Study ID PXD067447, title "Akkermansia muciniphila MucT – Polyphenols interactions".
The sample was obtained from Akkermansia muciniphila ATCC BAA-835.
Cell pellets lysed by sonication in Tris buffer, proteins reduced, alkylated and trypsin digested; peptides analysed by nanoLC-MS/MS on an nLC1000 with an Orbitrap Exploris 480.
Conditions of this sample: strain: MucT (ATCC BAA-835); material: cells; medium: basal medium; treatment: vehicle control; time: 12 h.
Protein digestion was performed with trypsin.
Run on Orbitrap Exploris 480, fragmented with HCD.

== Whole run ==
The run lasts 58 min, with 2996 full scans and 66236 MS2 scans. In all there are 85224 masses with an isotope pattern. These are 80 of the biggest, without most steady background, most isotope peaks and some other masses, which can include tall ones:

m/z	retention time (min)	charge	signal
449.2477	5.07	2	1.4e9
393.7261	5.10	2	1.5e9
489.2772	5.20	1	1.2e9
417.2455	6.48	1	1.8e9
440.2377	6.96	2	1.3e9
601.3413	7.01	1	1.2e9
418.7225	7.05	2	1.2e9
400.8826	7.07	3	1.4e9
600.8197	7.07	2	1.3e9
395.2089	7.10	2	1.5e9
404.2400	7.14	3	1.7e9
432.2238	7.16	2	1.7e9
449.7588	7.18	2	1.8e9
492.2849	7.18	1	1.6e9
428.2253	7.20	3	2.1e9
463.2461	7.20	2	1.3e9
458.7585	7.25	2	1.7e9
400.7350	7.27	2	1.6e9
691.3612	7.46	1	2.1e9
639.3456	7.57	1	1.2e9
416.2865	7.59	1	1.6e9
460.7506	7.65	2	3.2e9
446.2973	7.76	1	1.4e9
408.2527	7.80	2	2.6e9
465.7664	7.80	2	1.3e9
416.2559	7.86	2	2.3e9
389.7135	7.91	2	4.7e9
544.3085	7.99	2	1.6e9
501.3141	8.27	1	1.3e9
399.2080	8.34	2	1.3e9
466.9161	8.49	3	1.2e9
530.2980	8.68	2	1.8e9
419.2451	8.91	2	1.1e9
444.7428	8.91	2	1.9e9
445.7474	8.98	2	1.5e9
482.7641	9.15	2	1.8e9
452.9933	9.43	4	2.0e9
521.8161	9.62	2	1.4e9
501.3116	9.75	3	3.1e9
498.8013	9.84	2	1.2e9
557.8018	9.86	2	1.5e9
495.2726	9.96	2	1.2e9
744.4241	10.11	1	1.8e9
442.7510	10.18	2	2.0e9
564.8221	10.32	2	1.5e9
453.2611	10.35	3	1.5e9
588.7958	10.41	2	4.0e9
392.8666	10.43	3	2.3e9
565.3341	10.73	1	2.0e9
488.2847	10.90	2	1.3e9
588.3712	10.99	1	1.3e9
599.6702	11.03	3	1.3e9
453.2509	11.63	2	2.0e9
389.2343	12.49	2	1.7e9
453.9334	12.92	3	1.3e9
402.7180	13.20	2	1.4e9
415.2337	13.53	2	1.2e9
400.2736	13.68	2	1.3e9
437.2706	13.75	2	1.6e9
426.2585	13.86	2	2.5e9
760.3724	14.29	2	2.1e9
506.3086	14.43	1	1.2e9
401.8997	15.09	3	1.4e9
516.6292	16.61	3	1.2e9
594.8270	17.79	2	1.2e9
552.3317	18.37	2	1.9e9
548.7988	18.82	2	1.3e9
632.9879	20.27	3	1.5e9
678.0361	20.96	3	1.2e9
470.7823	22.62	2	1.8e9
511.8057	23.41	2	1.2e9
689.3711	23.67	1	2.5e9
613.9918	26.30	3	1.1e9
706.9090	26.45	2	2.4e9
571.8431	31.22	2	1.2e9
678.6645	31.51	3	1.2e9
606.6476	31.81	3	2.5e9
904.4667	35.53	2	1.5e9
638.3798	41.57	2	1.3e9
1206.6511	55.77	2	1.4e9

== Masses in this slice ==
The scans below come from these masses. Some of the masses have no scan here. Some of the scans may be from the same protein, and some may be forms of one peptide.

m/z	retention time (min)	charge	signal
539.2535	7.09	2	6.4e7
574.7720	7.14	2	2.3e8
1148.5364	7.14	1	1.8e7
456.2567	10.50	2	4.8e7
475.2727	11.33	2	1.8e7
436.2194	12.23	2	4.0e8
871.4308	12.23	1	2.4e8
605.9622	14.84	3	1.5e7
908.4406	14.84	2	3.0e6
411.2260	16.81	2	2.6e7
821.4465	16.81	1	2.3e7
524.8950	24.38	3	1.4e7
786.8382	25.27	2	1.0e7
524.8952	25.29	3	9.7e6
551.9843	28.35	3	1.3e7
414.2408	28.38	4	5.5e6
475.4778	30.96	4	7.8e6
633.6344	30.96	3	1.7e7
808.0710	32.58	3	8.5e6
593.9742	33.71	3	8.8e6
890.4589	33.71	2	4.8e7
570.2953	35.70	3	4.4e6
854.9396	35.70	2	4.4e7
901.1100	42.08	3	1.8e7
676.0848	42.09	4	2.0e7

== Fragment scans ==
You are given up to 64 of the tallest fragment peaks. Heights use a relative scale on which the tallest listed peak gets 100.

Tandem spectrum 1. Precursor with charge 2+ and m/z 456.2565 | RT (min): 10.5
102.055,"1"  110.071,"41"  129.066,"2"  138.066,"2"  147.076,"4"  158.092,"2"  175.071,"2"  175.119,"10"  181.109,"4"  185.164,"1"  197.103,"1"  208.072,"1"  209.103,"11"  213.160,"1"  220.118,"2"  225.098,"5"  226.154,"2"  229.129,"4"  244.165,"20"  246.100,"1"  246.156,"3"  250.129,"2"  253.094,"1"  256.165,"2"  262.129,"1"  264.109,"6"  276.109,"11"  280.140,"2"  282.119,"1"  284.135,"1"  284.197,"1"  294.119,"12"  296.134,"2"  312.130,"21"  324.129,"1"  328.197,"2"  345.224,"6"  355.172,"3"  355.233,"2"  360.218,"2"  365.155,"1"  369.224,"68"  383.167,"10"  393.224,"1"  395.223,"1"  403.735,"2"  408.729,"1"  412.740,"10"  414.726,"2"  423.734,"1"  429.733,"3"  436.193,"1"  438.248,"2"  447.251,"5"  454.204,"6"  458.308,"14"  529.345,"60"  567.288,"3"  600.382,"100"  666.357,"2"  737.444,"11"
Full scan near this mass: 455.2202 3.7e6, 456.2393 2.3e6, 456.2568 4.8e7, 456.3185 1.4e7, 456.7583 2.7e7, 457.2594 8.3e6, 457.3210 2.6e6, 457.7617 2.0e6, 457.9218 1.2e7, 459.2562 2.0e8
Call: SSHAALVAR
P(correct): 99%
From: Pyruvate, phosphate dikinase (Amuc_1974, B2UNS1)
Identified fragments:
102.055,"1"[?]  110.071,"41"[imm(H)]  129.066,"2"[?]  138.066,"2"[?]  147.076,"4"[a2]  158.092,"2"[y1-NH3]  175.071,"2"[b2]  175.119,"10"[y1]  181.109,"4"[internal HA-CO]  185.164,"1"[internal LV-CO]  197.103,"1"[internal SH-CO]  208.072,"1"[?]  209.103,"11"[internal HA]  213.160,"1"[internal LV]  220.118,"2"[?]  225.098,"5"[internal SH]  226.154,"2"[?]  229.129,"4"[y2-NH3]  244.165,"20"[?]  246.100,"1"[?]  246.156,"3"[y2]  250.129,"2"[?]  253.094,"1"[?]  256.165,"2"[internal AAL]  262.129,"1"[?]  264.109,"6"[?]  276.109,"11"[?]  280.140,"2"[internal HAA]  282.119,"1"[?]  284.135,"1"[a3]  284.197,"1"[internal ALV]  294.119,"12"[b3-H2O]  296.134,"2"[internal SHA]  312.130,"21"[b3]  324.129,"1"[?]  328.197,"2"[y3-NH3]  345.224,"6"[y3]  355.172,"3"[a4]  355.233,"2"[internal AALV]  360.218,"2"[?]  365.155,"1"[b4-H2O]  369.224,"68"[y7(2+)]  383.167,"10"[b4]  393.224,"1"[internal HAAL]  395.223,"1"[?]  403.735,"2"[y8-H2O(2+)]  408.729,"1"[?]  412.740,"10"[y8(2+)]  414.726,"2"[?]  423.734,"1"[?]  429.733,"3"[?]  436.193,"1"[b5-H2O]  438.248,"2"[?]  447.251,"5"[p-H2O(2+)]  454.204,"6"[b5]  458.308,"14"[y4]  529.345,"60"[y5]  567.288,"3"[b6]  600.382,"100"[y6]  666.357,"2"[b7]  737.444,"11"[y7]

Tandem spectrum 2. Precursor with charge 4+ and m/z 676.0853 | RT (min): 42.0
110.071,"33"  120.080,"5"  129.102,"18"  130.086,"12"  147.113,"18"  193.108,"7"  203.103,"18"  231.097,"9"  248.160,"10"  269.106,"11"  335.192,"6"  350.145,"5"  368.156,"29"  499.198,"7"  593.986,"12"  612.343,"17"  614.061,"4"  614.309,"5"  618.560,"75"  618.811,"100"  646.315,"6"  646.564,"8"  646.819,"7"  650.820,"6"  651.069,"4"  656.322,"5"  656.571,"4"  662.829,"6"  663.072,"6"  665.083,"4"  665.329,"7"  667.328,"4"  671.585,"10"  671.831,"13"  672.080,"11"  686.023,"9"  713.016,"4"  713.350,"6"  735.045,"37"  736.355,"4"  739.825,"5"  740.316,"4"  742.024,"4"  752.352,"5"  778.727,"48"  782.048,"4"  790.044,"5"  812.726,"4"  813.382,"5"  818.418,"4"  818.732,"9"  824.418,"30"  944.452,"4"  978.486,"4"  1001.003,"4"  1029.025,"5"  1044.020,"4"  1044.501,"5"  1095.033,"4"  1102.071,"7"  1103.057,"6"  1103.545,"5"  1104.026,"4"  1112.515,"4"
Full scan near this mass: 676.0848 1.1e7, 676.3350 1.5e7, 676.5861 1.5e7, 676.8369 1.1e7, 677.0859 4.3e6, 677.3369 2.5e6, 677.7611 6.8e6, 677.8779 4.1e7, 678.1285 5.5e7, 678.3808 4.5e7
Call: TEHMFFEGDRIDFVREMILSTK
P(correct): 90%
From: Pyruvate, phosphate dikinase (Amuc_1974, B2UNS1)
Identified fragments:
110.071,"33"[imm(H)]  120.080,"5"[imm(F)]  129.102,"18"[y1-H2O]  130.086,"12"[y1-NH3]  147.113,"18"[y1]  193.108,"7"[?]  203.103,"18"[a2]  231.097,"9"[b2]  248.160,"10"[y2]  269.106,"11"[internal HM]  335.192,"6"[y3]  350.145,"5"[b3-H2O]  368.156,"29"[b3]  499.198,"7"[b4]  593.986,"12"[y15(3+)]  612.343,"17"[y10(2+)]  614.061,"4"[?]  614.309,"5"[?]  618.560,"75"[y20(4+)]  618.811,"100"[y20(4+) 13C]  646.315,"6"[?]  646.564,"8"[?]  646.819,"7"[?]  650.820,"6"[y21(4+)]  651.069,"4"[y21(4+) 13C]  656.322,"5"[?]  656.571,"4"[?]  662.829,"6"[?]  663.072,"6"[?]  665.083,"4"[?]  665.329,"7"[?]  667.328,"4"[?]  671.585,"10"[p-H2O(4+)]  671.831,"13"[p-NH3(4+)]  672.080,"11"[p-NH3(4+) 13C]  686.023,"9"[y17(3+)]  713.016,"4"[?]  713.350,"6"[?]  735.045,"37"[y18(3+)]  736.355,"4"[?]  739.825,"5"[b12(2+)]  740.316,"4"[?]  742.024,"4"[?]  752.352,"5"[?]  778.727,"48"[y19(3+)]  782.048,"4"[?]  790.044,"5"[?]  812.726,"4"[?]  813.382,"5"[?]  818.418,"4"[?]  818.732,"9"[b20(3+)]  824.418,"30"[y20(3+)]  944.452,"4"[?]  978.486,"4"[?]  1001.003,"4"[?]  1029.025,"5"[?]  1044.020,"4"[?]  1044.501,"5"[?]  1095.033,"4"[?]  1102.071,"7"[y18(2+)]  1103.057,"6"[?]  1103.545,"5"[?]  1104.026,"4"[?]  1112.515,"4"[?]

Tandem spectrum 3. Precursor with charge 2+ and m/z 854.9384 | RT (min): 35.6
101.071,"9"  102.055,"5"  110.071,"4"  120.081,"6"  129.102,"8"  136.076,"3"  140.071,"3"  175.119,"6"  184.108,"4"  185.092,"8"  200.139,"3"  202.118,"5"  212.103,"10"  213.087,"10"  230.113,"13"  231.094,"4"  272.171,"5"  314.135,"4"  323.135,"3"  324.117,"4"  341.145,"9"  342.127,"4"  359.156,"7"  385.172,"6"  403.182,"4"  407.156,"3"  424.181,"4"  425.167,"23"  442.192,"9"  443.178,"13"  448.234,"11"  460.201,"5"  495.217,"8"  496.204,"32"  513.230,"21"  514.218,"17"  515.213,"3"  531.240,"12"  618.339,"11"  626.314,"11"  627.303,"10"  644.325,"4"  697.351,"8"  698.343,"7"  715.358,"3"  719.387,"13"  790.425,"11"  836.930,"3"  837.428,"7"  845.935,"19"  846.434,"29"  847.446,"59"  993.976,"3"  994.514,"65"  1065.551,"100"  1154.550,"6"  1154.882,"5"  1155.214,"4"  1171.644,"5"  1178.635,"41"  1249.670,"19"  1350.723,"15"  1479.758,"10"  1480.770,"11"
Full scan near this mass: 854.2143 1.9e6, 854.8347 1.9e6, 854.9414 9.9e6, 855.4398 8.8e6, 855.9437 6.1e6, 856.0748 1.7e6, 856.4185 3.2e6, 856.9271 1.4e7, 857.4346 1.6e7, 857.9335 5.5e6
Call: QTETAIAFGATGIGLCR
P(correct): 99%
From: Pyruvate, phosphate dikinase (Amuc_1974, B2UNS1)
Identified fragments:
101.071,"9"[a1]  102.055,"5"[imm(E)]  110.071,"4"[?]  120.081,"6"[imm(F)]  129.102,"8"[?]  136.076,"3"[?]  140.071,"3"[?]  175.119,"6"[y1]  184.108,"4"[?]  185.092,"8"[?]  200.139,"3"[?]  202.118,"5"[a2]  212.103,"10"[b2-H2O]  213.087,"10"[b2-NH3]  230.113,"13"[b2]  231.094,"4"[?]  272.171,"5"[?]  314.135,"4"[?]  323.135,"3"[?]  324.117,"4"[?]  341.145,"9"[b3-H2O]  342.127,"4"[b3-NH3]  359.156,"7"[b3]  385.172,"6"[?]  403.182,"4"[internal TETA]  407.156,"3"[?]  424.181,"4"[?]  425.167,"23"[?]  442.192,"9"[b4-H2O]  443.178,"13"[b4-NH3]  448.234,"11"[y4]  460.201,"5"[b4]  495.217,"8"[?]  496.204,"32"[?]  513.230,"21"[b5-H2O]  514.218,"17"[b5-NH3]  515.213,"3"[?]  531.240,"12"[b5]  618.339,"11"[y6]  626.314,"11"[b6-H2O]  627.303,"10"[b6-NH3]  644.325,"4"[b6]  697.351,"8"[b7-H2O]  698.343,"7"[?]  715.358,"3"[b7]  719.387,"13"[y7]  790.425,"11"[y8]  836.930,"3"[?]  837.428,"7"[?]  845.935,"19"[p-H2O(2+)]  846.434,"29"[p-H2O(2+) 13C]  847.446,"59"[y9]  993.976,"3"[?]  994.514,"65"[y10]  1065.551,"100"[y11]  1154.550,"6"[?]  1154.882,"5"[?]  1155.214,"4"[?]  1171.644,"5"[?]  1178.635,"41"[y12]  1249.670,"19"[y13]  1350.723,"15"[y14]  1479.758,"10"[y15]  1480.770,"11"[y15 13C]

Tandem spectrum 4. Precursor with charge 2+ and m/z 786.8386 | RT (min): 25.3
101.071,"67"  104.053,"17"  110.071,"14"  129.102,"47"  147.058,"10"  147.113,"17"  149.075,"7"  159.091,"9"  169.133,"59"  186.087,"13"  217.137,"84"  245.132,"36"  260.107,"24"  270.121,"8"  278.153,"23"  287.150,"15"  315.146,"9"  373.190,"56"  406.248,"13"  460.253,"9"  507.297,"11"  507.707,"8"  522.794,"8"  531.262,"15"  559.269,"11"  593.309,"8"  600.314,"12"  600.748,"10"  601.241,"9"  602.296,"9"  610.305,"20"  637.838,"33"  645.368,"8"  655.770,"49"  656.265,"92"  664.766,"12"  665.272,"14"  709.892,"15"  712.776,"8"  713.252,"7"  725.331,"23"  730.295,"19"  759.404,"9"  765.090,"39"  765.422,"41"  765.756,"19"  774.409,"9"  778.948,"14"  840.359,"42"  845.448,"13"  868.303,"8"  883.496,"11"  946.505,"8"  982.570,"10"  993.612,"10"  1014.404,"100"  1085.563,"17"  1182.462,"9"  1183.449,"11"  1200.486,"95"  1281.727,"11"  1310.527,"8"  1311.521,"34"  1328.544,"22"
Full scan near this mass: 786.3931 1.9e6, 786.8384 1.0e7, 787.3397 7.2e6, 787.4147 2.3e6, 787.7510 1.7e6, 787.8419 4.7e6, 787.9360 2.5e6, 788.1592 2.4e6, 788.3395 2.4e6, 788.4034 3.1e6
Call: LMQWC(pam)DDCTKMK
P(correct): 90%
From: Pyruvate, phosphate dikinase (Amuc_1974, B2UNS1)
Identified fragments:
101.071,"67"[imm(Q)]  104.053,"17"[imm(M)]  110.071,"14"[?]  129.102,"47"[y1-H2O]  147.058,"10"[?]  147.113,"17"[y1]  149.075,"7"[?]  159.091,"9"[imm(W)]  169.133,"59"[?]  186.087,"13"[?]  217.137,"84"[a2]  245.132,"36"[b2]  260.107,"24"[internal MQ]  270.121,"8"[?]  278.153,"23"[y2]  287.150,"15"[internal QW-CO]  315.146,"9"[internal QW]  373.190,"56"[b3]  406.248,"13"[y3]  460.253,"9"[?]  507.297,"11"[y4]  507.707,"8"[y8(2+)]  522.794,"8"[?]  531.262,"15"[?]  559.269,"11"[b4]  593.309,"8"[?]  600.314,"12"[?]  600.748,"10"[y9(2+)]  601.241,"9"[?]  602.296,"9"[?]  610.305,"20"[y5]  637.838,"33"[?]  645.368,"8"[?]  655.770,"49"[y10-H2O(2+)]  656.265,"92"[y10-NH3(2+)]  664.766,"12"[?]  665.272,"14"[?]  709.892,"15"[?]  712.776,"8"[?]  713.252,"7"[?]  725.331,"23"[y6]  730.295,"19"[y11(2+)]  759.404,"9"[?]  765.090,"39"[?]  765.422,"41"[?]  765.756,"19"[?]  774.409,"9"[?]  778.948,"14"[?]  840.359,"42"[y7]  845.448,"13"[?]  868.303,"8"[?]  883.496,"11"[?]  946.505,"8"[?]  982.570,"10"[?]  993.612,"10"[?]  1014.404,"100"[y8]  1085.563,"17"[?]  1182.462,"9"[?]  1183.449,"11"[y9-NH3]  1200.486,"95"[y9]  1281.727,"11"[?]  1310.527,"8"[y10-H2O]  1311.521,"34"[y10-NH3]  1328.544,"22"[y10]

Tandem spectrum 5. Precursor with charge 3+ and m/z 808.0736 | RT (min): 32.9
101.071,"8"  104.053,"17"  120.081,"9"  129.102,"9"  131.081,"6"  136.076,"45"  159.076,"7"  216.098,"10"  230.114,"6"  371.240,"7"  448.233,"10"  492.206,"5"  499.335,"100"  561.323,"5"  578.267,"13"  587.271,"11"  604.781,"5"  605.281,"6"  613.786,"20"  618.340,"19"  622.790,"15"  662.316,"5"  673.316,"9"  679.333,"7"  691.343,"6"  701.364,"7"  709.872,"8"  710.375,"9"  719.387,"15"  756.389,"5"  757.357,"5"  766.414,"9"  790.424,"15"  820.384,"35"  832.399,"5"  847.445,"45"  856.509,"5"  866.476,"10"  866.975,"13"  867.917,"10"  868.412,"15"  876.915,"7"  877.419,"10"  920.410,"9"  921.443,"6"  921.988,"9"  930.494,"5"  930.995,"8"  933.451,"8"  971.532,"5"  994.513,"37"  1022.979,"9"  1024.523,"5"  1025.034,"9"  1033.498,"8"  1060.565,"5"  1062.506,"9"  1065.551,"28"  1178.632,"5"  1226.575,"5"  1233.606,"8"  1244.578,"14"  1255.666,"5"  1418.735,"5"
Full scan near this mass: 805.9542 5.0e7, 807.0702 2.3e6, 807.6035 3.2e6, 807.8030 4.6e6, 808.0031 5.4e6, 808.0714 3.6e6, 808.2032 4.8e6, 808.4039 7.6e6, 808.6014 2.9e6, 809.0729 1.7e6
Compared with scan 3, this peptide measures about 713.34 Da heavier. The peaks in common include that scan's y4, y6, y7, y8, y9, y10, y11 and y12. Shifted by that mass: that scan's b5 to 1244.578 (b12 here).
Call: TNADSPKQTETAIAFGATGIGLCR
P(correct): 90%
From: Pyruvate, phosphate dikinase (Amuc_1974, B2UNS1)
Identified fragments:
101.071,"8"[imm(Q)]  104.053,"17"[?]  120.081,"9"[imm(F)]  129.102,"9"[?]  131.081,"6"[?]  136.076,"45"[?]  159.076,"7"[?]  216.098,"10"[b2]  230.114,"6"[internal GAT]  371.240,"7"[?]  448.233,"10"[y4]  492.206,"5"[?]  499.335,"100"[?]  561.323,"5"[y5]  578.267,"13"[b11-H2O(2+)]  587.271,"11"[b11(2+)]  604.781,"5"[?]  605.281,"6"[?]  613.786,"20"[b12-H2O(2+)]  618.340,"19"[y6]  622.790,"15"[b12(2+)]  662.316,"5"[?]  673.316,"9"[?]  679.333,"7"[b13(2+)]  691.343,"6"[?]  701.364,"7"[?]  709.872,"8"[?]  710.375,"9"[?]  719.387,"15"[y7]  756.389,"5"[?]  757.357,"5"[?]  766.414,"9"[?]  790.424,"15"[y8]  820.384,"35"[?]  832.399,"5"[?]  847.445,"45"[y9]  856.509,"5"[?]  866.476,"10"[?]  866.975,"13"[?]  867.917,"10"[?]  868.412,"15"[?]  876.915,"7"[?]  877.419,"10"[?]  920.410,"9"[?]  921.443,"6"[?]  921.988,"9"[?]  930.494,"5"[?]  930.995,"8"[?]  933.451,"8"[?]  971.532,"5"[?]  994.513,"37"[y10]  1022.979,"9"[?]  1024.523,"5"[?]  1025.034,"9"[?]  1033.498,"8"[?]  1060.565,"5"[?]  1062.506,"9"[?]  1065.551,"28"[y11]  1178.632,"5"[y12]  1226.575,"5"[b12-H2O]  1233.606,"8"[?]  1244.578,"14"[b12]  1255.666,"5"[?]  1418.735,"5"[?]

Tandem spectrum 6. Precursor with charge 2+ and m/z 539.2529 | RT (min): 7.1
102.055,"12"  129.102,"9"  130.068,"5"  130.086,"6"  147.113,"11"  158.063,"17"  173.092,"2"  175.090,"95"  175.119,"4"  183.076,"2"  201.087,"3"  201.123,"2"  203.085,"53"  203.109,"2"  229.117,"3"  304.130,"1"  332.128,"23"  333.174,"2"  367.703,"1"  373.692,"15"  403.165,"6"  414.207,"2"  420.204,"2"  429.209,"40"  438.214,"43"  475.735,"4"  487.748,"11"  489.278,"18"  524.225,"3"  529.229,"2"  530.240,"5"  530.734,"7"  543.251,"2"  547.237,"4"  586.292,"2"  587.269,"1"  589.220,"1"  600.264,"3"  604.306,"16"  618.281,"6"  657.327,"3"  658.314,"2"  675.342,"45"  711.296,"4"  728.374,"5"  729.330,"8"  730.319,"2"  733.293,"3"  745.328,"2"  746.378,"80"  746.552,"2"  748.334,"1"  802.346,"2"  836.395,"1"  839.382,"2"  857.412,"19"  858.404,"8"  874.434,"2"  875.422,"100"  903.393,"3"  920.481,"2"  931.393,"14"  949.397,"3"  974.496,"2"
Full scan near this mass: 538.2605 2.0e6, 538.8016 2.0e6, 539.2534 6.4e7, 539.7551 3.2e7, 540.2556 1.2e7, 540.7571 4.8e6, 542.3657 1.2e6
Call: CVEAADRGEK
P(correct): 99%
From: Pyruvate, phosphate dikinase (Amuc_1974, B2UNS1)
Identified fragments:
102.055,"12"[imm(E)]  129.102,"9"[y1-H2O]  130.068,"5"[?]  130.086,"6"[y1-NH3]  147.113,"11"[y1]  158.063,"17"[?]  173.092,"2"[internal EA-CO]  175.090,"95"[a2]  175.119,"4"[?]  183.076,"2"[internal EA-H2O]  201.087,"3"[internal EA]  201.123,"2"[internal VE-CO]  203.085,"53"[b2]  203.109,"2"[?]  229.117,"3"[internal VE]  304.130,"1"[a3]  332.128,"23"[b3]  333.174,"2"[y3]  367.703,"1"[?]  373.692,"15"[y7(2+)]  403.165,"6"[b4]  414.207,"2"[internal AADR]  420.204,"2"[?]  429.209,"40"[y8-H2O(2+)]  438.214,"43"[y8(2+)]  475.735,"4"[?]  487.748,"11"[y9(2+)]  489.278,"18"[y4]  524.225,"3"[?]  529.229,"2"[?]  530.240,"5"[?]  530.734,"7"[p-NH3(2+)]  543.251,"2"[?]  547.237,"4"[?]  586.292,"2"[y5-H2O]  587.269,"1"[?]  589.220,"1"[?]  600.264,"3"[?]  604.306,"16"[y5]  618.281,"6"[?]  657.327,"3"[y6-H2O]  658.314,"2"[y6-NH3]  675.342,"45"[y6]  711.296,"4"[?]  728.374,"5"[y7-H2O]  729.330,"8"[?]  730.319,"2"[?]  733.293,"3"[?]  745.328,"2"[b7]  746.378,"80"[y7]  746.552,"2"[?]  748.334,"1"[?]  802.346,"2"[b8]  836.395,"1"[?]  839.382,"2"[?]  857.412,"19"[y8-H2O]  858.404,"8"[y8-NH3]  874.434,"2"[?]  875.422,"100"[y8]  903.393,"3"[a9]  920.481,"2"[?]  931.393,"14"[b9]  949.397,"3"[?]  974.496,"2"[y9]

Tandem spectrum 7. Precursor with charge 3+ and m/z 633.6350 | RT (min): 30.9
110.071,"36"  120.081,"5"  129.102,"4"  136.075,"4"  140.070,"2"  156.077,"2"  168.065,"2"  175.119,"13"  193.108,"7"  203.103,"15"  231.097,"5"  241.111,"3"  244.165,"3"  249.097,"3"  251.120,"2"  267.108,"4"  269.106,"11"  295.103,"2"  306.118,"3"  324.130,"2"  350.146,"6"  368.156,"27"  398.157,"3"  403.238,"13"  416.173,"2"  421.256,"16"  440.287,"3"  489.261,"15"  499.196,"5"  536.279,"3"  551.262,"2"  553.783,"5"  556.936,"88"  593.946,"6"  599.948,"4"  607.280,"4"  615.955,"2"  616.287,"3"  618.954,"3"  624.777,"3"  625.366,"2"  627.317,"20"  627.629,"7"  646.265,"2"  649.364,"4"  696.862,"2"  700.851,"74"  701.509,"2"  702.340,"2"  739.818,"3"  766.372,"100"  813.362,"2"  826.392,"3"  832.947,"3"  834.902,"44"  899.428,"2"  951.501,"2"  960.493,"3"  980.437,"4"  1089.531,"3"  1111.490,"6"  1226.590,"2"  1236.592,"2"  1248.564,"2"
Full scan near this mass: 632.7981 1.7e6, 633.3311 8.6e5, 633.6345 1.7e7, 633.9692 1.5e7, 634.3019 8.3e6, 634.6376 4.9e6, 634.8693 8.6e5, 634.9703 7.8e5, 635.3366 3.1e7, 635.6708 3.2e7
Compared with scan 2, this peptide measures about 802.43 Da lighter. Recurring here: scan 2's b2, b3, b4 and b12(2+). Shifted by that mass, divided by the ion's charge: scan 2's y18(2+) to 700.851 (y11(2+) here), y20(3+) to 556.936 (y13(3+) here).
Call: TEHMFFEGDRIDFVR
P(correct): 99%
From: Pyruvate, phosphate dikinase (Amuc_1974, B2UNS1)
Identified fragments:
110.071,"36"[imm(H)]  120.081,"5"[imm(F)]  129.102,"4"[?]  136.075,"4"[?]  140.070,"2"[?]  156.077,"2"[?]  168.065,"2"[?]  175.119,"13"[y1]  193.108,"7"[?]  203.103,"15"[a2]  231.097,"5"[b2]  241.111,"3"[internal HM-CO]  244.165,"3"[?]  249.097,"3"[internal EH-H2O]  251.120,"2"[?]  267.108,"4"[internal EH]  269.106,"11"[internal HM]  295.103,"2"[?]  306.118,"3"[?]  324.130,"2"[?]  350.146,"6"[b3-H2O]  368.156,"27"[b3]  398.157,"3"[?]  403.238,"13"[y6(2+)]  416.173,"2"[internal HMF]  421.256,"16"[y3]  440.287,"3"[?]  489.261,"15"[y8(2+)]  499.196,"5"[b4]  536.279,"3"[y4]  551.262,"2"[?]  553.783,"5"[y9(2+)]  556.936,"88"[y13(3+)]  593.946,"6"[?]  599.948,"4"[y14(3+)]  607.280,"4"[?]  615.955,"2"[?]  616.287,"3"[?]  618.954,"3"[?]  624.777,"3"[?]  625.366,"2"[?]  627.317,"20"[y10(2+)]  627.629,"7"[p-H2O(3+)]  646.265,"2"[b5]  649.364,"4"[y5]  696.862,"2"[?]  700.851,"74"[y11(2+)]  701.509,"2"[?]  702.340,"2"[?]  739.818,"3"[b12(2+)]  766.372,"100"[y12(2+)]  813.362,"2"[b13(2+)]  826.392,"3"[y13-NH3(2+)]  832.947,"3"[?]  834.902,"44"[y13(2+)]  899.428,"2"[y14(2+)]  951.501,"2"[?]  960.493,"3"[y8-NH3]  980.437,"4"[?]  1089.531,"3"[y9-NH3]  1111.490,"6"[?]  1226.590,"2"[?]  1236.592,"2"[y10-NH3]  1248.564,"2"[?]

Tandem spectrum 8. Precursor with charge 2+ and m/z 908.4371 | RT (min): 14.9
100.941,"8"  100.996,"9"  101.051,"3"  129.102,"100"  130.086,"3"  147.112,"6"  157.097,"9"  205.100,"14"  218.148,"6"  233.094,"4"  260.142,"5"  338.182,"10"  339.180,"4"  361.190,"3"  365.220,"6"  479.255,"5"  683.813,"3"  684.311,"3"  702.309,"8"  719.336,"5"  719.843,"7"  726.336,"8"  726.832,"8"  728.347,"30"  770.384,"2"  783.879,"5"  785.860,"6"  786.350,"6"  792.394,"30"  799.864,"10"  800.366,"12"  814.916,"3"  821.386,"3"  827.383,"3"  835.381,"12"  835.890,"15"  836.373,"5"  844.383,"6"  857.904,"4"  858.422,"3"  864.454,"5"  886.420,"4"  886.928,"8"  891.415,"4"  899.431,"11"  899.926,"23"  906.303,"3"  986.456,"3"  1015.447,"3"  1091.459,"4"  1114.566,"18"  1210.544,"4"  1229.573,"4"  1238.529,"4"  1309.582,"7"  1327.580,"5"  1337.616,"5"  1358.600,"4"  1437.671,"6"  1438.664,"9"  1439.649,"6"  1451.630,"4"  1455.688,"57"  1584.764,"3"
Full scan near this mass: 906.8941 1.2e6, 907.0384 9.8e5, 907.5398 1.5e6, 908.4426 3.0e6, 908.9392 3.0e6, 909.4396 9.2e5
Call: TMKPEDSRTYQNFAK
P(correct): 99%
From: Pyruvate, phosphate dikinase (Amuc_1974, B2UNS1)
Identified fragments:
100.941,"8"[?]  100.996,"9"[?]  101.051,"3"[?]  129.102,"100"[y1-H2O]  130.086,"3"[y1-NH3]  147.112,"6"[y1]  157.097,"9"[?]  205.100,"14"[a2]  218.148,"6"[y2]  233.094,"4"[b2]  260.142,"5"[internal MK]  338.182,"10"[?]  339.180,"4"[?]  361.190,"3"[b3]  365.220,"6"[y3]  479.255,"5"[y4]  683.813,"3"[?]  684.311,"3"[b6-H2O]  702.309,"8"[b6]  719.336,"5"[y12-H2O(2+)]  719.843,"7"[y12-NH3(2+)]  726.336,"8"[b12(2+)]  726.832,"8"[b12(2+) 13C]  728.347,"30"[y12(2+)]  770.384,"2"[y6]  783.879,"5"[y13-NH3(2+)]  785.860,"6"[?]  786.350,"6"[?]  792.394,"30"[y13(2+)]  799.864,"10"[b13(2+)]  800.366,"12"[b13(2+) 13C]  814.916,"3"[?]  821.386,"3"[?]  827.383,"3"[?]  835.381,"12"[b14(2+)]  835.890,"15"[b14(2+) 13C]  836.373,"5"[?]  844.383,"6"[?]  857.904,"4"[y14(2+)]  858.422,"3"[?]  864.454,"5"[?]  886.420,"4"[?]  886.928,"8"[?]  891.415,"4"[?]  899.431,"11"[p-H2O(2+)]  899.926,"23"[p-NH3(2+)]  906.303,"3"[?]  986.456,"3"[?]  1015.447,"3"[?]  1091.459,"4"[?]  1114.566,"18"[y9]  1210.544,"4"[?]  1229.573,"4"[y10]  1238.529,"4"[?]  1309.582,"7"[?]  1327.580,"5"[?]  1337.616,"5"[b11]  1358.600,"4"[?]  1437.671,"6"[y12-H2O]  1438.664,"9"[y12-NH3]  1439.649,"6"[?]  1451.630,"4"[b12]  1455.688,"57"[y12]  1584.764,"3"[?]

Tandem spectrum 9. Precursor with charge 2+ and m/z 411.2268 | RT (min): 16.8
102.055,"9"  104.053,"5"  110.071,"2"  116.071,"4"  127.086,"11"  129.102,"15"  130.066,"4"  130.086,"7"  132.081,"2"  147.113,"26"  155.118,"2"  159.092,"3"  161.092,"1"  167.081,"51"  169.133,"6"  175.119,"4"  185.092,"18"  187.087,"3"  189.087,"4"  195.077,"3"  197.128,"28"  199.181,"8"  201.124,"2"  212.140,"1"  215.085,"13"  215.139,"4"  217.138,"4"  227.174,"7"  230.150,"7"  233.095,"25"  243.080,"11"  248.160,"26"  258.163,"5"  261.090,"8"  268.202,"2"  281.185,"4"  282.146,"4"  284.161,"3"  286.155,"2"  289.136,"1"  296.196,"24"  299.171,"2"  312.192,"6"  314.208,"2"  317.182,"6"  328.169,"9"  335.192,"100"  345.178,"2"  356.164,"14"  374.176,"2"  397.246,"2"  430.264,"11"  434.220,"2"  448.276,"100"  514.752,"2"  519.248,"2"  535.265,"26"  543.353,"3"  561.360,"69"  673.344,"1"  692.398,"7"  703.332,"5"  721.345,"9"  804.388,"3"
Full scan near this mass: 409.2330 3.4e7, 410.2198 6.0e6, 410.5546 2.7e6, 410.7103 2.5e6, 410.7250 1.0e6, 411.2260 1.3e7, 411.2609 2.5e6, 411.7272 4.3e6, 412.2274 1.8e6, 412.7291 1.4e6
Relative to scan 2, the neutral mass is about 1879.87 Da lighter. Shared peaks include scan 2's y1, y2 and y3.
Call: EMILSTK
P(correct): 99%
From: Pyruvate, phosphate dikinase (Amuc_1974, B2UNS1)
Identified fragments:
102.055,"9"[a1]  104.053,"5"[imm(M)]  110.071,"2"[?]  116.071,"4"[?]  127.086,"11"[?]  129.102,"15"[y1-H2O]  130.066,"4"[?]  130.086,"7"[y1-NH3]  132.081,"2"[?]  147.113,"26"[y1]  155.118,"2"[?]  159.092,"3"[?]  161.092,"1"[internal ST-CO]  167.081,"51"[?]  169.133,"6"[?]  175.119,"4"[?]  185.092,"18"[?]  187.087,"3"[?]  189.087,"4"[internal ST]  195.077,"3"[?]  197.128,"28"[?]  199.181,"8"[internal IL-CO]  201.124,"2"[internal LS]  212.140,"1"[?]  215.085,"13"[?]  215.139,"4"[?]  217.138,"4"[?]  227.174,"7"[internal IL]  230.150,"7"[y2-H2O]  233.095,"25"[a2]  243.080,"11"[b2-H2O]  248.160,"26"[y2]  258.163,"5"[?]  261.090,"8"[b2]  268.202,"2"[?]  281.185,"4"[y5(2+)]  282.146,"4"[?]  284.161,"3"[?]  286.155,"2"[?]  289.136,"1"[?]  296.196,"24"[internal ILS-H2O]  299.171,"2"[?]  312.192,"6"[?]  314.208,"2"[internal ILS]  317.182,"6"[y3-H2O]  328.169,"9"[?]  335.192,"100"[y3]  345.178,"2"[?]  356.164,"14"[b3-H2O]  374.176,"2"[b3]  397.246,"2"[?]  430.264,"11"[y4-H2O]  434.220,"2"[?]  448.276,"100"[y4]  514.752,"2"[?]  519.248,"2"[?]  535.265,"26"[?]  543.353,"3"[y5-H2O]  561.360,"69"[y5]  673.344,"1"[?]  692.398,"7"[y6]  703.332,"5"[?]  721.345,"9"[?]  804.388,"3"[?]

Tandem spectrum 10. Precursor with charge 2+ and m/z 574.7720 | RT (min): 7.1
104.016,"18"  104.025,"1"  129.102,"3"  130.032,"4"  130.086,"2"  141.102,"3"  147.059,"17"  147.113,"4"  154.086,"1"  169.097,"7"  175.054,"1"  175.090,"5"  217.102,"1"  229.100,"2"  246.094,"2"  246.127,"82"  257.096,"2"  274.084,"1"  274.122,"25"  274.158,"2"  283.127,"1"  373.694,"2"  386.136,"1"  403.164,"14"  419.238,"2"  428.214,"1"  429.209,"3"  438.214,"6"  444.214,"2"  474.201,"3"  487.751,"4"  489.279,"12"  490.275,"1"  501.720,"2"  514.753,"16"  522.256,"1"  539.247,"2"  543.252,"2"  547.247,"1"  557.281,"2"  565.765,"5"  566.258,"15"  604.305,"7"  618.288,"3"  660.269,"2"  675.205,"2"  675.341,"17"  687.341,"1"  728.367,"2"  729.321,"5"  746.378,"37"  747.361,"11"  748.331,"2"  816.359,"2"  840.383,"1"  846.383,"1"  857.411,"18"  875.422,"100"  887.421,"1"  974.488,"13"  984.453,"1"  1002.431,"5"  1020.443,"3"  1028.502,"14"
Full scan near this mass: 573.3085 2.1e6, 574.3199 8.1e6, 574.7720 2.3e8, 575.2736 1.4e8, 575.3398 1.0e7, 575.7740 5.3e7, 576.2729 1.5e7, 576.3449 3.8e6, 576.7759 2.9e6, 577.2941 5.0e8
Relative to scan 6, this peptide measures about 71.04 Da heavier. Shared peaks include scan 6's y5, y6, y7, y7(2+), y8, y8(2+), y9 and y9(2+). Moved by the same mass: that scan's b2 to 274.122, b3 to 403.164, b4 to 474.201, b7 to 816.359, b9 to 1002.431.
Call: C(pam)VEAADRGEK
P(correct): 90%
From: Pyruvate, phosphate dikinase (Amuc_1974, B2UNS1)
Identified fragments:
104.016,"18"[?]  104.025,"1"[?]  129.102,"3"[y1-H2O]  130.032,"4"[?]  130.086,"2"[y1-NH3]  141.102,"3"[?]  147.059,"17"[a1]  147.113,"4"[y1]  154.086,"1"[?]  169.097,"7"[?]  175.054,"1"[?]  175.090,"5"[?]  217.102,"1"[?]  229.100,"2"[?]  246.094,"2"[?]  246.127,"82"[a2]  257.096,"2"[?]  274.084,"1"[?]  274.122,"25"[b2]  274.158,"2"[?]  283.127,"1"[?]  373.694,"2"[y7(2+)]  386.136,"1"[?]  403.164,"14"[b3]  419.238,"2"[?]  428.214,"1"[?]  429.209,"3"[y8-H2O(2+)]  438.214,"6"[y8(2+)]  444.214,"2"[?]  474.201,"3"[b4]  487.751,"4"[y9(2+)]  489.279,"12"[y4]  490.275,"1"[?]  501.720,"2"[b9(2+)]  514.753,"16"[?]  522.256,"1"[?]  539.247,"2"[?]  543.252,"2"[?]  547.247,"1"[?]  557.281,"2"[?]  565.765,"5"[p-H2O(2+)]  566.258,"15"[p-NH3(2+)]  604.305,"7"[y5]  618.288,"3"[?]  660.269,"2"[b6]  675.205,"2"[?]  675.341,"17"[y6]  687.341,"1"[?]  728.367,"2"[y7-H2O]  729.321,"5"[?]  746.378,"37"[y7]  747.361,"11"[?]  748.331,"2"[?]  816.359,"2"[b7]  840.383,"1"[?]  846.383,"1"[?]  857.411,"18"[y8-H2O]  875.422,"100"[y8]  887.421,"1"[?]  974.488,"13"[y9]  984.453,"1"[?]  1002.431,"5"[b9]  1020.443,"3"[?]  1028.502,"14"[?]

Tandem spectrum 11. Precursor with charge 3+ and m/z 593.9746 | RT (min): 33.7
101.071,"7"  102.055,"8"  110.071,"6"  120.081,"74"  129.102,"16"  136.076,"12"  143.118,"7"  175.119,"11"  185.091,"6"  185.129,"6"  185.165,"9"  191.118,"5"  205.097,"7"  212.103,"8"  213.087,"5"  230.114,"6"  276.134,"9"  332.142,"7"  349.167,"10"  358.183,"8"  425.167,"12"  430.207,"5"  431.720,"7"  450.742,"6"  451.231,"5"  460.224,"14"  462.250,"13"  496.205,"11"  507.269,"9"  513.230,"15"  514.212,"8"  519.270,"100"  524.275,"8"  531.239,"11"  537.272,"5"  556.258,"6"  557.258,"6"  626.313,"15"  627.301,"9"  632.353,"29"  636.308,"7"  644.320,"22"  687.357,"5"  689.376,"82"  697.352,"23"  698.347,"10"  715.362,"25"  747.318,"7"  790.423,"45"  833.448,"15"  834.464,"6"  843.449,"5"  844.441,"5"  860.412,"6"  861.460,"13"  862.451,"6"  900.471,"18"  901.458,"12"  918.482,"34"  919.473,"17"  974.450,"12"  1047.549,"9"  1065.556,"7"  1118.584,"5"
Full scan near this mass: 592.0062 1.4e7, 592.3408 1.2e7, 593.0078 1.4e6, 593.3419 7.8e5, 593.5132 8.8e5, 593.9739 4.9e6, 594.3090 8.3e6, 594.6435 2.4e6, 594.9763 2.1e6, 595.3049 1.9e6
Compared with scan 3, this peptide measures about 71.04 Da heavier. Shared peaks include that scan's b2, b5, b6, b7 and y1. Moved by the same mass: scan 3's y4 to 519.270, y6 to 689.376, y7 to 790.423, y8 to 861.460, y9 to 918.482.
Call: QTETAIAFGATGIGLC(pam)R
P(correct): 90%
From: Pyruvate, phosphate dikinase (Amuc_1974, B2UNS1)
Identified fragments:
101.071,"7"[a1]  102.055,"8"[imm(E)]  110.071,"6"[?]  120.081,"74"[imm(F)]  129.102,"16"[?]  136.076,"12"[?]  143.118,"7"[?]  175.119,"11"[y1]  185.091,"6"[?]  185.129,"6"[internal AI]  185.165,"9"[?]  191.118,"5"[?]  205.097,"7"[internal FG]  212.103,"8"[b2-H2O]  213.087,"5"[b2-NH3]  230.114,"6"[b2]  276.134,"9"[internal AFG]  332.142,"7"[y2-NH3]  349.167,"10"[y2]  358.183,"8"[?]  425.167,"12"[?]  430.207,"5"[?]  431.720,"7"[?]  450.742,"6"[y9-H2O(2+)]  451.231,"5"[y9-NH3(2+)]  460.224,"14"[?]  462.250,"13"[y3]  496.205,"11"[?]  507.269,"9"[?]  513.230,"15"[b5-H2O]  514.212,"8"[b5-NH3]  519.270,"100"[y4]  524.275,"8"[y10-H2O(2+)]  531.239,"11"[b5]  537.272,"5"[?]  556.258,"6"[?]  557.258,"6"[?]  626.313,"15"[b6-H2O]  627.301,"9"[b6-NH3]  632.353,"29"[y5]  636.308,"7"[?]  644.320,"22"[b6]  687.357,"5"[?]  689.376,"82"[y6]  697.352,"23"[b7-H2O]  698.347,"10"[?]  715.362,"25"[b7]  747.318,"7"[?]  790.423,"45"[y7]  833.448,"15"[?]  834.464,"6"[?]  843.449,"5"[y8-H2O]  844.441,"5"[y8-NH3]  860.412,"6"[?]  861.460,"13"[y8]  862.451,"6"[?]  900.471,"18"[y9-H2O]  901.458,"12"[?]  918.482,"34"[y9]  919.473,"17"[?]  974.450,"12"[?]  1047.549,"9"[y10-H2O]  1065.556,"7"[y10]  1118.584,"5"[y11-H2O]

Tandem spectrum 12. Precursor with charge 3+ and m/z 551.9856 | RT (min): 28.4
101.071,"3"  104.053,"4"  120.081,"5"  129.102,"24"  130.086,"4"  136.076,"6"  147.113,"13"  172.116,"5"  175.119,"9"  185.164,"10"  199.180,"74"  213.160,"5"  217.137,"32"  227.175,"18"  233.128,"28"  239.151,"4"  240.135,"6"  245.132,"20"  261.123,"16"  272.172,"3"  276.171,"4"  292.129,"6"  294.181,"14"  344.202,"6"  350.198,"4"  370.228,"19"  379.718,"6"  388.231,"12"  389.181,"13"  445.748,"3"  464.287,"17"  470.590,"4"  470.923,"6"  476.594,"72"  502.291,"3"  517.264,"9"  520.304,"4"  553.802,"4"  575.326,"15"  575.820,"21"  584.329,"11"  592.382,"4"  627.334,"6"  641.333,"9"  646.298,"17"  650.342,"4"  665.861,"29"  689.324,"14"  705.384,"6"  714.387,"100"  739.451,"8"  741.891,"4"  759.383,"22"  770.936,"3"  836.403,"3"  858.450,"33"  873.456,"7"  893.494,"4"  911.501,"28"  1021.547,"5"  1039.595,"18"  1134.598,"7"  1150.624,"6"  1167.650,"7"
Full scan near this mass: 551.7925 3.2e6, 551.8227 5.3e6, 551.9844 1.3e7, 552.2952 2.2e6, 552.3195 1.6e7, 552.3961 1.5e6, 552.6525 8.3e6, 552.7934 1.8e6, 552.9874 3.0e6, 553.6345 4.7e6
Call: LLPYQKGDFKGIFK
P(correct): 99%
From: Pyruvate, phosphate dikinase (Amuc_1974, B2UNS1)
Identified fragments:
101.071,"3"[imm(Q)]  104.053,"4"[?]  120.081,"5"[imm(F)]  129.102,"24"[y1-H2O]  130.086,"4"[y1-NH3]  136.076,"6"[imm(Y)]  147.113,"13"[y1]  172.116,"5"[?]  175.119,"9"[?]  185.164,"10"[?]  199.180,"74"[a2]  213.160,"5"[?]  217.137,"32"[?]  227.175,"18"[b2]  233.128,"28"[internal PY-CO]  239.151,"4"[?]  240.135,"6"[?]  245.132,"20"[?]  261.123,"16"[internal PY]  272.172,"3"[?]  276.171,"4"[y2-H2O]  292.129,"6"[internal YQ]  294.181,"14"[y2]  344.202,"6"[?]  350.198,"4"[?]  370.228,"19"[y6(2+)]  379.718,"6"[?]  388.231,"12"[?]  389.181,"13"[internal PYQ]  445.748,"3"[?]  464.287,"17"[y4]  470.590,"4"[?]  470.923,"6"[?]  476.594,"72"[y12(3+)]  502.291,"3"[?]  517.264,"9"[?]  520.304,"4"[y9(2+)]  553.802,"4"[?]  575.326,"15"[y10-H2O(2+)]  575.820,"21"[y10-NH3(2+)]  584.329,"11"[y10(2+)]  592.382,"4"[y5]  627.334,"6"[?]  641.333,"9"[?]  646.298,"17"[?]  650.342,"4"[?]  665.861,"29"[y11(2+)]  689.324,"14"[internal PYQKGD]  705.384,"6"[y12-H2O(2+)]  714.387,"100"[y12(2+)]  739.451,"8"[y6]  741.891,"4"[?]  759.383,"22"[?]  770.936,"3"[y13(2+)]  836.403,"3"[?]  858.450,"33"[?]  873.456,"7"[?]  893.494,"4"[y8-H2O]  911.501,"28"[y8]  1021.547,"5"[?]  1039.595,"18"[y9]  1134.598,"7"[?]  1150.624,"6"[y10-NH3]  1167.650,"7"[y10]
Probably co-isolated: MIVIEMNPR, charge 2, m/z 551.79; its peaks: y1 at 175.119, b2 at 245.132, y2 at 272.172, b3 at 344.202, y5 at 646.298, y6 at 759.383, y7 at 858.450

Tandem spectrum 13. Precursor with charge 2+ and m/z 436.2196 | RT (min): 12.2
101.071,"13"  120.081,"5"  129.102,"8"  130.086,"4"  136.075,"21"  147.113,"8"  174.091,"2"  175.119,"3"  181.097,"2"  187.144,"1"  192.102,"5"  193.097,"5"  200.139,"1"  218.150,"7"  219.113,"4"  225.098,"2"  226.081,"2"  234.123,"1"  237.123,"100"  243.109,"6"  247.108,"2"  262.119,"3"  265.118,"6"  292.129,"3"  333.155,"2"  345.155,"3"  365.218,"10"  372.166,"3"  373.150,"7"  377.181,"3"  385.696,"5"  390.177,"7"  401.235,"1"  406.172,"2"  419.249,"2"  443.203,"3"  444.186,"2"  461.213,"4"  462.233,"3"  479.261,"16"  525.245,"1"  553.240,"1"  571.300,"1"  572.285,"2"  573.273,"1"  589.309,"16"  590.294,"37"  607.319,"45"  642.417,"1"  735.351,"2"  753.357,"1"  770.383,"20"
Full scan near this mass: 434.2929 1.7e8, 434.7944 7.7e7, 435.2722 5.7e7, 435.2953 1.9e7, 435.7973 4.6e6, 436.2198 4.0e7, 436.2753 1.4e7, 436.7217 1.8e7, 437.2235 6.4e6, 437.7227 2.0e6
Against scan 8, this peptide measures about 944.43 Da lighter. Shared peaks include that scan's y1, y2, y3, y4 and y6. Shifted by that mass, divided by the ion's charge: that scan's y14(2+) to 385.696 (y6(2+) here).
Call: TYQNFAK
P(correct): 99%
From: Pyruvate, phosphate dikinase (Amuc_1974, B2UNS1)
Identified fragments:
101.071,"13"[imm(Q)]  120.081,"5"[imm(F)]  129.102,"8"[y1-H2O]  130.086,"4"[y1-NH3]  136.075,"21"[imm(Y)]  147.113,"8"[y1]  174.091,"2"[?]  175.119,"3"[?]  181.097,"2"[?]  187.144,"1"[?]  192.102,"5"[?]  193.097,"5"[?]  200.139,"1"[y2-H2O]  218.150,"7"[y2]  219.113,"4"[internal FA]  225.098,"2"[?]  226.081,"2"[?]  234.123,"1"[internal NF-CO]  237.123,"100"[a2]  243.109,"6"[internal QN]  247.108,"2"[b2-H2O]  262.119,"3"[internal NF]  265.118,"6"[b2]  292.129,"3"[internal YQ]  333.155,"2"[internal NFA]  345.155,"3"[?]  365.218,"10"[y3]  372.166,"3"[?]  373.150,"7"[?]  377.181,"3"[y6-NH3(2+)]  385.696,"5"[y6(2+)]  390.177,"7"[internal QNF]  401.235,"1"[?]  406.172,"2"[internal YQN]  419.249,"2"[?]  443.203,"3"[?]  444.186,"2"[?]  461.213,"4"[internal QNFA]  462.233,"3"[y4-NH3]  479.261,"16"[y4]  525.245,"1"[?]  553.240,"1"[internal YQNF]  571.300,"1"[?]  572.285,"2"[?]  573.273,"1"[?]  589.309,"16"[?]  590.294,"37"[y5-NH3]  607.319,"45"[y5]  642.417,"1"[?]  735.351,"2"[?]  753.357,"1"[y6-NH3]  770.383,"20"[y6]

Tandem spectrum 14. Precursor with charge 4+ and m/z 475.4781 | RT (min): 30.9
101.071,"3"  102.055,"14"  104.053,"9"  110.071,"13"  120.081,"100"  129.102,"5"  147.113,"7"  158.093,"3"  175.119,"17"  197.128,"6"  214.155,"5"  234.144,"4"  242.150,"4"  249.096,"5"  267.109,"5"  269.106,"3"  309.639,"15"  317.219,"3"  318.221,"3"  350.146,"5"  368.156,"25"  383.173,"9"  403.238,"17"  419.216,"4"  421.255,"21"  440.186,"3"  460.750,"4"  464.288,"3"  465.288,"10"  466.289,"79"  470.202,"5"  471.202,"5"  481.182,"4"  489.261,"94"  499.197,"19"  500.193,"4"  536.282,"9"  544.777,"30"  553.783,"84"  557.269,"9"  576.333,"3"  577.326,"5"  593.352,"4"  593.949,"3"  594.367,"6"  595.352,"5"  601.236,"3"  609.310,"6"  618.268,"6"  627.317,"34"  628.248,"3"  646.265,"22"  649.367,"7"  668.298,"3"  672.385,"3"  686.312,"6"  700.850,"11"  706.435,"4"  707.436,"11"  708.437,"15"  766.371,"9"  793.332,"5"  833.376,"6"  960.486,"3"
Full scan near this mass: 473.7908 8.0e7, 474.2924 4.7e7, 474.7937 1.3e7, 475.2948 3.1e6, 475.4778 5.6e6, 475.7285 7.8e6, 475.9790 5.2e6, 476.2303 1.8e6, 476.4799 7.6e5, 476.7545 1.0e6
The same neutral mass as scan 7, in a different charge state and at about the same time. Shared peaks include that scan's y4, y5, y6(2+), y8(2+), y9(2+), y10(2+), y11(2+) and y12(2+).
Call: TEHMFFEGDRIDFVR
P(correct): 99%
From: Pyruvate, phosphate dikinase (Amuc_1974, B2UNS1)
Identified fragments:
101.071,"3"[?]  102.055,"14"[imm(E)]  104.053,"9"[imm(M)]  110.071,"13"[imm(H)]  120.081,"100"[imm(F)]  129.102,"5"[?]  147.113,"7"[?]  158.093,"3"[y1-NH3]  175.119,"17"[y1]  197.128,"6"[?]  214.155,"5"[?]  234.144,"4"[?]  242.150,"4"[?]  249.096,"5"[internal EH-H2O]  267.109,"5"[internal EH]  269.106,"3"[internal HM]  309.639,"15"[?]  317.219,"3"[?]  318.221,"3"[?]  350.146,"5"[b3-H2O]  368.156,"25"[b3]  383.173,"9"[?]  403.238,"17"[y6(2+)]  419.216,"4"[?]  421.255,"21"[y3]  440.186,"3"[?]  460.750,"4"[y7(2+)]  464.288,"3"[?]  465.288,"10"[?]  466.289,"79"[?]  470.202,"5"[?]  471.202,"5"[a4]  481.182,"4"[b4-H2O]  489.261,"94"[y8(2+)]  499.197,"19"[b4]  500.193,"4"[?]  536.282,"9"[y4]  544.777,"30"[y9-H2O(2+)]  553.783,"84"[y9(2+)]  557.269,"9"[?]  576.333,"3"[?]  577.326,"5"[?]  593.352,"4"[?]  593.949,"3"[?]  594.367,"6"[?]  595.352,"5"[?]  601.236,"3"[?]  609.310,"6"[?]  618.268,"6"[a5]  627.317,"34"[y10(2+)]  628.248,"3"[b5-H2O]  646.265,"22"[b5]  649.367,"7"[y5]  668.298,"3"[?]  672.385,"3"[?]  686.312,"6"[?]  700.850,"11"[y11(2+)]  706.435,"4"[?]  707.436,"11"[?]  708.437,"15"[?]  766.371,"9"[y12(2+)]  793.332,"5"[b6]  833.376,"6"[?]  960.486,"3"[y8-NH3]

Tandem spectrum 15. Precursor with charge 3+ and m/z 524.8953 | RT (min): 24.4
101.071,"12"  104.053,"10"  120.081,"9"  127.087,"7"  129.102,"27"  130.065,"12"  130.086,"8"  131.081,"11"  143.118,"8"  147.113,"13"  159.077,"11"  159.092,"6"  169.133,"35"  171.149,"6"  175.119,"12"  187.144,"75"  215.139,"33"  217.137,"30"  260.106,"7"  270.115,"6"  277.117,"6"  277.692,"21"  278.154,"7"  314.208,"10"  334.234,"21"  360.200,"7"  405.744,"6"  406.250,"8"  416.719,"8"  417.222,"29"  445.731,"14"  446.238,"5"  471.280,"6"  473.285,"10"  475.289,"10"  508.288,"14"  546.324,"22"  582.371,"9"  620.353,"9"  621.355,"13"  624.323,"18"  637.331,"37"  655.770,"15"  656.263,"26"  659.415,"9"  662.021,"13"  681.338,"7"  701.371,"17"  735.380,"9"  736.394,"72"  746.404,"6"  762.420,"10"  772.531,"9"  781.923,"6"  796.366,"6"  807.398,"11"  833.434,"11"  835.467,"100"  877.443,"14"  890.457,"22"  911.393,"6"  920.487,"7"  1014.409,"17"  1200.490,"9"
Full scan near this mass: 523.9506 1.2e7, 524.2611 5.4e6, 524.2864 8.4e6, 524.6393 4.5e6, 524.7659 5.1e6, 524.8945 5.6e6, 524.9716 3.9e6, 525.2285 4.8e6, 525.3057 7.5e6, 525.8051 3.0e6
The same neutral mass as scan 4, at another charge. A modification may sit on another residue here, which would move the fragments between the two sites. Recurring here: that scan's y1, y2, y3, y8 and y9.
Call: LMQWCDDC(pam)TKMK
P(correct): 75%
From: Pyruvate, phosphate dikinase (Amuc_1974, B2UNS1), if the peptide is right
Identified fragments:
101.071,"12"[imm(Q)]  104.053,"10"[imm(M)]  120.081,"9"[?]  127.087,"7"[?]  129.102,"27"[y1-H2O]  130.065,"12"[?]  130.086,"8"[y1-NH3]  131.081,"11"[?]  143.118,"8"[?]  147.113,"13"[y1]  159.077,"11"[?]  159.092,"6"[imm(W)]  169.133,"35"[?]  171.149,"6"[?]  175.119,"12"[?]  187.144,"75"[?]  215.139,"33"[?]  217.137,"30"[a2]  260.106,"7"[?]  270.115,"6"[?]  277.117,"6"[?]  277.692,"21"[?]  278.154,"7"[y2]  314.208,"10"[?]  334.234,"21"[?]  360.200,"7"[?]  405.744,"6"[?]  406.250,"8"[y3]  416.719,"8"[?]  417.222,"29"[?]  445.731,"14"[?]  446.238,"5"[?]  471.280,"6"[?]  473.285,"10"[?]  475.289,"10"[?]  508.288,"14"[?]  546.324,"22"[?]  582.371,"9"[?]  620.353,"9"[?]  621.355,"13"[?]  624.323,"18"[?]  637.331,"37"[?]  655.770,"15"[y10-H2O(2+)]  656.263,"26"[y10-NH3(2+)]  659.415,"9"[?]  662.021,"13"[?]  681.338,"7"[y5]  701.371,"17"[?]  735.380,"9"[?]  736.394,"72"[?]  746.404,"6"[?]  762.420,"10"[?]  772.531,"9"[?]  781.923,"6"[?]  796.366,"6"[y6]  807.398,"11"[?]  833.434,"11"[?]  835.467,"100"[?]  877.443,"14"[?]  890.457,"22"[?]  911.393,"6"[y7]  920.487,"7"[?]  1014.409,"17"[y8]  1200.490,"9"[y9]

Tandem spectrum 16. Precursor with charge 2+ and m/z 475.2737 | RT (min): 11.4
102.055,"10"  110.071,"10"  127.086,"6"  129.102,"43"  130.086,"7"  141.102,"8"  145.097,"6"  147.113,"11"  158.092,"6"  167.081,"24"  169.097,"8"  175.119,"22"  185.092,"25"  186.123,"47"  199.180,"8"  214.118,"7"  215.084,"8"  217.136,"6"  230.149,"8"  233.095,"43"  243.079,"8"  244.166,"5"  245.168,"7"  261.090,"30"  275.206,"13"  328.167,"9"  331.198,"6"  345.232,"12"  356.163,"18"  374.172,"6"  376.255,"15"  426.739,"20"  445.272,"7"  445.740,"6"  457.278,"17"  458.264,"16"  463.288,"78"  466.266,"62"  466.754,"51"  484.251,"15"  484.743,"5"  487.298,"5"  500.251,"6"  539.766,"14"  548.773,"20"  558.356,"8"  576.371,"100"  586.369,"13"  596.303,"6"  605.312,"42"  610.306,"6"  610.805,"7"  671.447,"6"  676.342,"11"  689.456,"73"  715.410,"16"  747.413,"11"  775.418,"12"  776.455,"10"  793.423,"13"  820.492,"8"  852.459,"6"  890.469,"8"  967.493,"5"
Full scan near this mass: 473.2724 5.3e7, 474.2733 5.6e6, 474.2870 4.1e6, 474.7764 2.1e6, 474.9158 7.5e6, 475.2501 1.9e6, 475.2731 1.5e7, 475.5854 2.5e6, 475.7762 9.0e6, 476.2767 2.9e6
Against scan 9, the neutral mass is about 128.09 Da heavier. Shared peaks include that scan's b2, b3 and y1. Shifted by that mass, divided by the ion's charge: scan 9's y2 to 376.255 (y3 here), y3 to 463.288 (y4 here), y4 to 576.371 (y5 here), y5 to 689.456 (y6 here), y5(2+) to 345.232 (y6(2+) here).
Call: EMILSTKK
P(correct): 99%
From: Pyruvate, phosphate dikinase (Amuc_1974, B2UNS1)
Identified fragments:
102.055,"10"[a1]  110.071,"10"[?]  127.086,"6"[?]  129.102,"43"[y1-H2O]  130.086,"7"[y1-NH3]  141.102,"8"[?]  145.097,"6"[?]  147.113,"11"[y1]  158.092,"6"[?]  167.081,"24"[?]  169.097,"8"[?]  175.119,"22"[?]  185.092,"25"[?]  186.123,"47"[?]  199.180,"8"[?]  214.118,"7"[?]  215.084,"8"[?]  217.136,"6"[?]  230.149,"8"[internal TK]  233.095,"43"[a2]  243.079,"8"[b2-H2O]  244.166,"5"[?]  245.168,"7"[?]  261.090,"30"[b2]  275.206,"13"[y2]  328.167,"9"[?]  331.198,"6"[?]  345.232,"12"[y6(2+)]  356.163,"18"[b3-H2O]  374.172,"6"[b3]  376.255,"15"[y3]  426.739,"20"[?]  445.272,"7"[y4-H2O]  445.740,"6"[?]  457.278,"17"[?]  458.264,"16"[?]  463.288,"78"[y4]  466.266,"62"[p-H2O(2+)]  466.754,"51"[p-NH3(2+)]  484.251,"15"[?]  484.743,"5"[?]  487.298,"5"[?]  500.251,"6"[?]  539.766,"14"[?]  548.773,"20"[?]  558.356,"8"[y5-H2O]  576.371,"100"[y5]  586.369,"13"[?]  596.303,"6"[?]  605.312,"42"[?]  610.306,"6"[?]  610.805,"7"[?]  671.447,"6"[y6-H2O]  676.342,"11"[?]  689.456,"73"[y6]  715.410,"16"[?]  747.413,"11"[?]  775.418,"12"[?]  776.455,"10"[?]  793.423,"13"[?]  820.492,"8"[y7]  852.459,"6"[?]  890.469,"8"[?]  967.493,"5"[?]
Probably co-isolated: NVLEDHEVRPSK, charge 3, m/z 474.92; its peaks: b2 at 214.118, y3 at 331.198, y4 at 487.298, y5 at 586.369, y6 at 715.410, y8 at 967.493

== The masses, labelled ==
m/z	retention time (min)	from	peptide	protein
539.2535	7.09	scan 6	CVEAADRGEK	Pyruvate, phosphate dikinase (B2UNS1)
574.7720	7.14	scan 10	C(pam)VEAADRGEK	Pyruvate, phosphate dikinase (B2UNS1)
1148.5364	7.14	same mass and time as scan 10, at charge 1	C(pam)VEAADRGEK	Pyruvate, phosphate dikinase (B2UNS1)
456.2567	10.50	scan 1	SSHAALVAR	Pyruvate, phosphate dikinase (B2UNS1)
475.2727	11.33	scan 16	EMILSTKK	Pyruvate, phosphate dikinase (B2UNS1)
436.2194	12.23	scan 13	TYQNFAK	Pyruvate, phosphate dikinase (B2UNS1)
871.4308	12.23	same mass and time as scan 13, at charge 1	TYQNFAK	Pyruvate, phosphate dikinase (B2UNS1)
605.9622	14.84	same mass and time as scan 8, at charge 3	TMKPEDSRTYQNFAK	Pyruvate, phosphate dikinase (B2UNS1)
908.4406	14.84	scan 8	TMKPEDSRTYQNFAK	Pyruvate, phosphate dikinase (B2UNS1)
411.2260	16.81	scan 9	EMILSTK	Pyruvate, phosphate dikinase (B2UNS1)
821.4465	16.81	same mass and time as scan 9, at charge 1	EMILSTK	Pyruvate, phosphate dikinase (B2UNS1)
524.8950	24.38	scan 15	LMQWCDDC(pam)TKMK (uncertain)	Pyruvate, phosphate dikinase (B2UNS1), if the peptide is right
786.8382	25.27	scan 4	LMQWC(pam)DDCTKMK	Pyruvate, phosphate dikinase (B2UNS1)
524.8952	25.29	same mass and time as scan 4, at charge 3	LMQWC(pam)DDCTKMK	Pyruvate, phosphate dikinase (B2UNS1)
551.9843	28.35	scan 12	LLPYQKGDFKGIFK	Pyruvate, phosphate dikinase (B2UNS1)
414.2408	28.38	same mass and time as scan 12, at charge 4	LLPYQKGDFKGIFK	Pyruvate, phosphate dikinase (B2UNS1)
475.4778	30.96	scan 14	TEHMFFEGDRIDFVR	Pyruvate, phosphate dikinase (B2UNS1)
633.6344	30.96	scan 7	TEHMFFEGDRIDFVR	Pyruvate, phosphate dikinase (B2UNS1)
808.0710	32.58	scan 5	TNADSPKQTETAIAFGATGIGLCR	Pyruvate, phosphate dikinase (B2UNS1)
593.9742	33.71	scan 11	QTETAIAFGATGIGLC(pam)R	Pyruvate, phosphate dikinase (B2UNS1)
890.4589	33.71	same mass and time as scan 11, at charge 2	QTETAIAFGATGIGLC(pam)R	Pyruvate, phosphate dikinase (B2UNS1)
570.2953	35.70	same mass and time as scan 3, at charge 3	QTETAIAFGATGIGLCR	Pyruvate, phosphate dikinase (B2UNS1)
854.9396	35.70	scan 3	QTETAIAFGATGIGLCR	Pyruvate, phosphate dikinase (B2UNS1)
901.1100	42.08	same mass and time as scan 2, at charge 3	TEHMFFEGDRIDFVREMILSTK	Pyruvate, phosphate dikinase (B2UNS1)
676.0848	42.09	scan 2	TEHMFFEGDRIDFVREMILSTK	Pyruvate, phosphate dikinase (B2UNS1)

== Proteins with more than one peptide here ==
- Scans 1, 2, 3, 4, 5, 6, 7, 8, 9, 10, 11, 12, 13, 14 and 16: 12 peptides of Pyruvate, phosphate dikinase (Amuc_1974, B2UNS1). These scans cover residues 438-447, 477-485, 549-575, 578-624 and 634-647 of its 914 residues. Scan 15 may belong here too.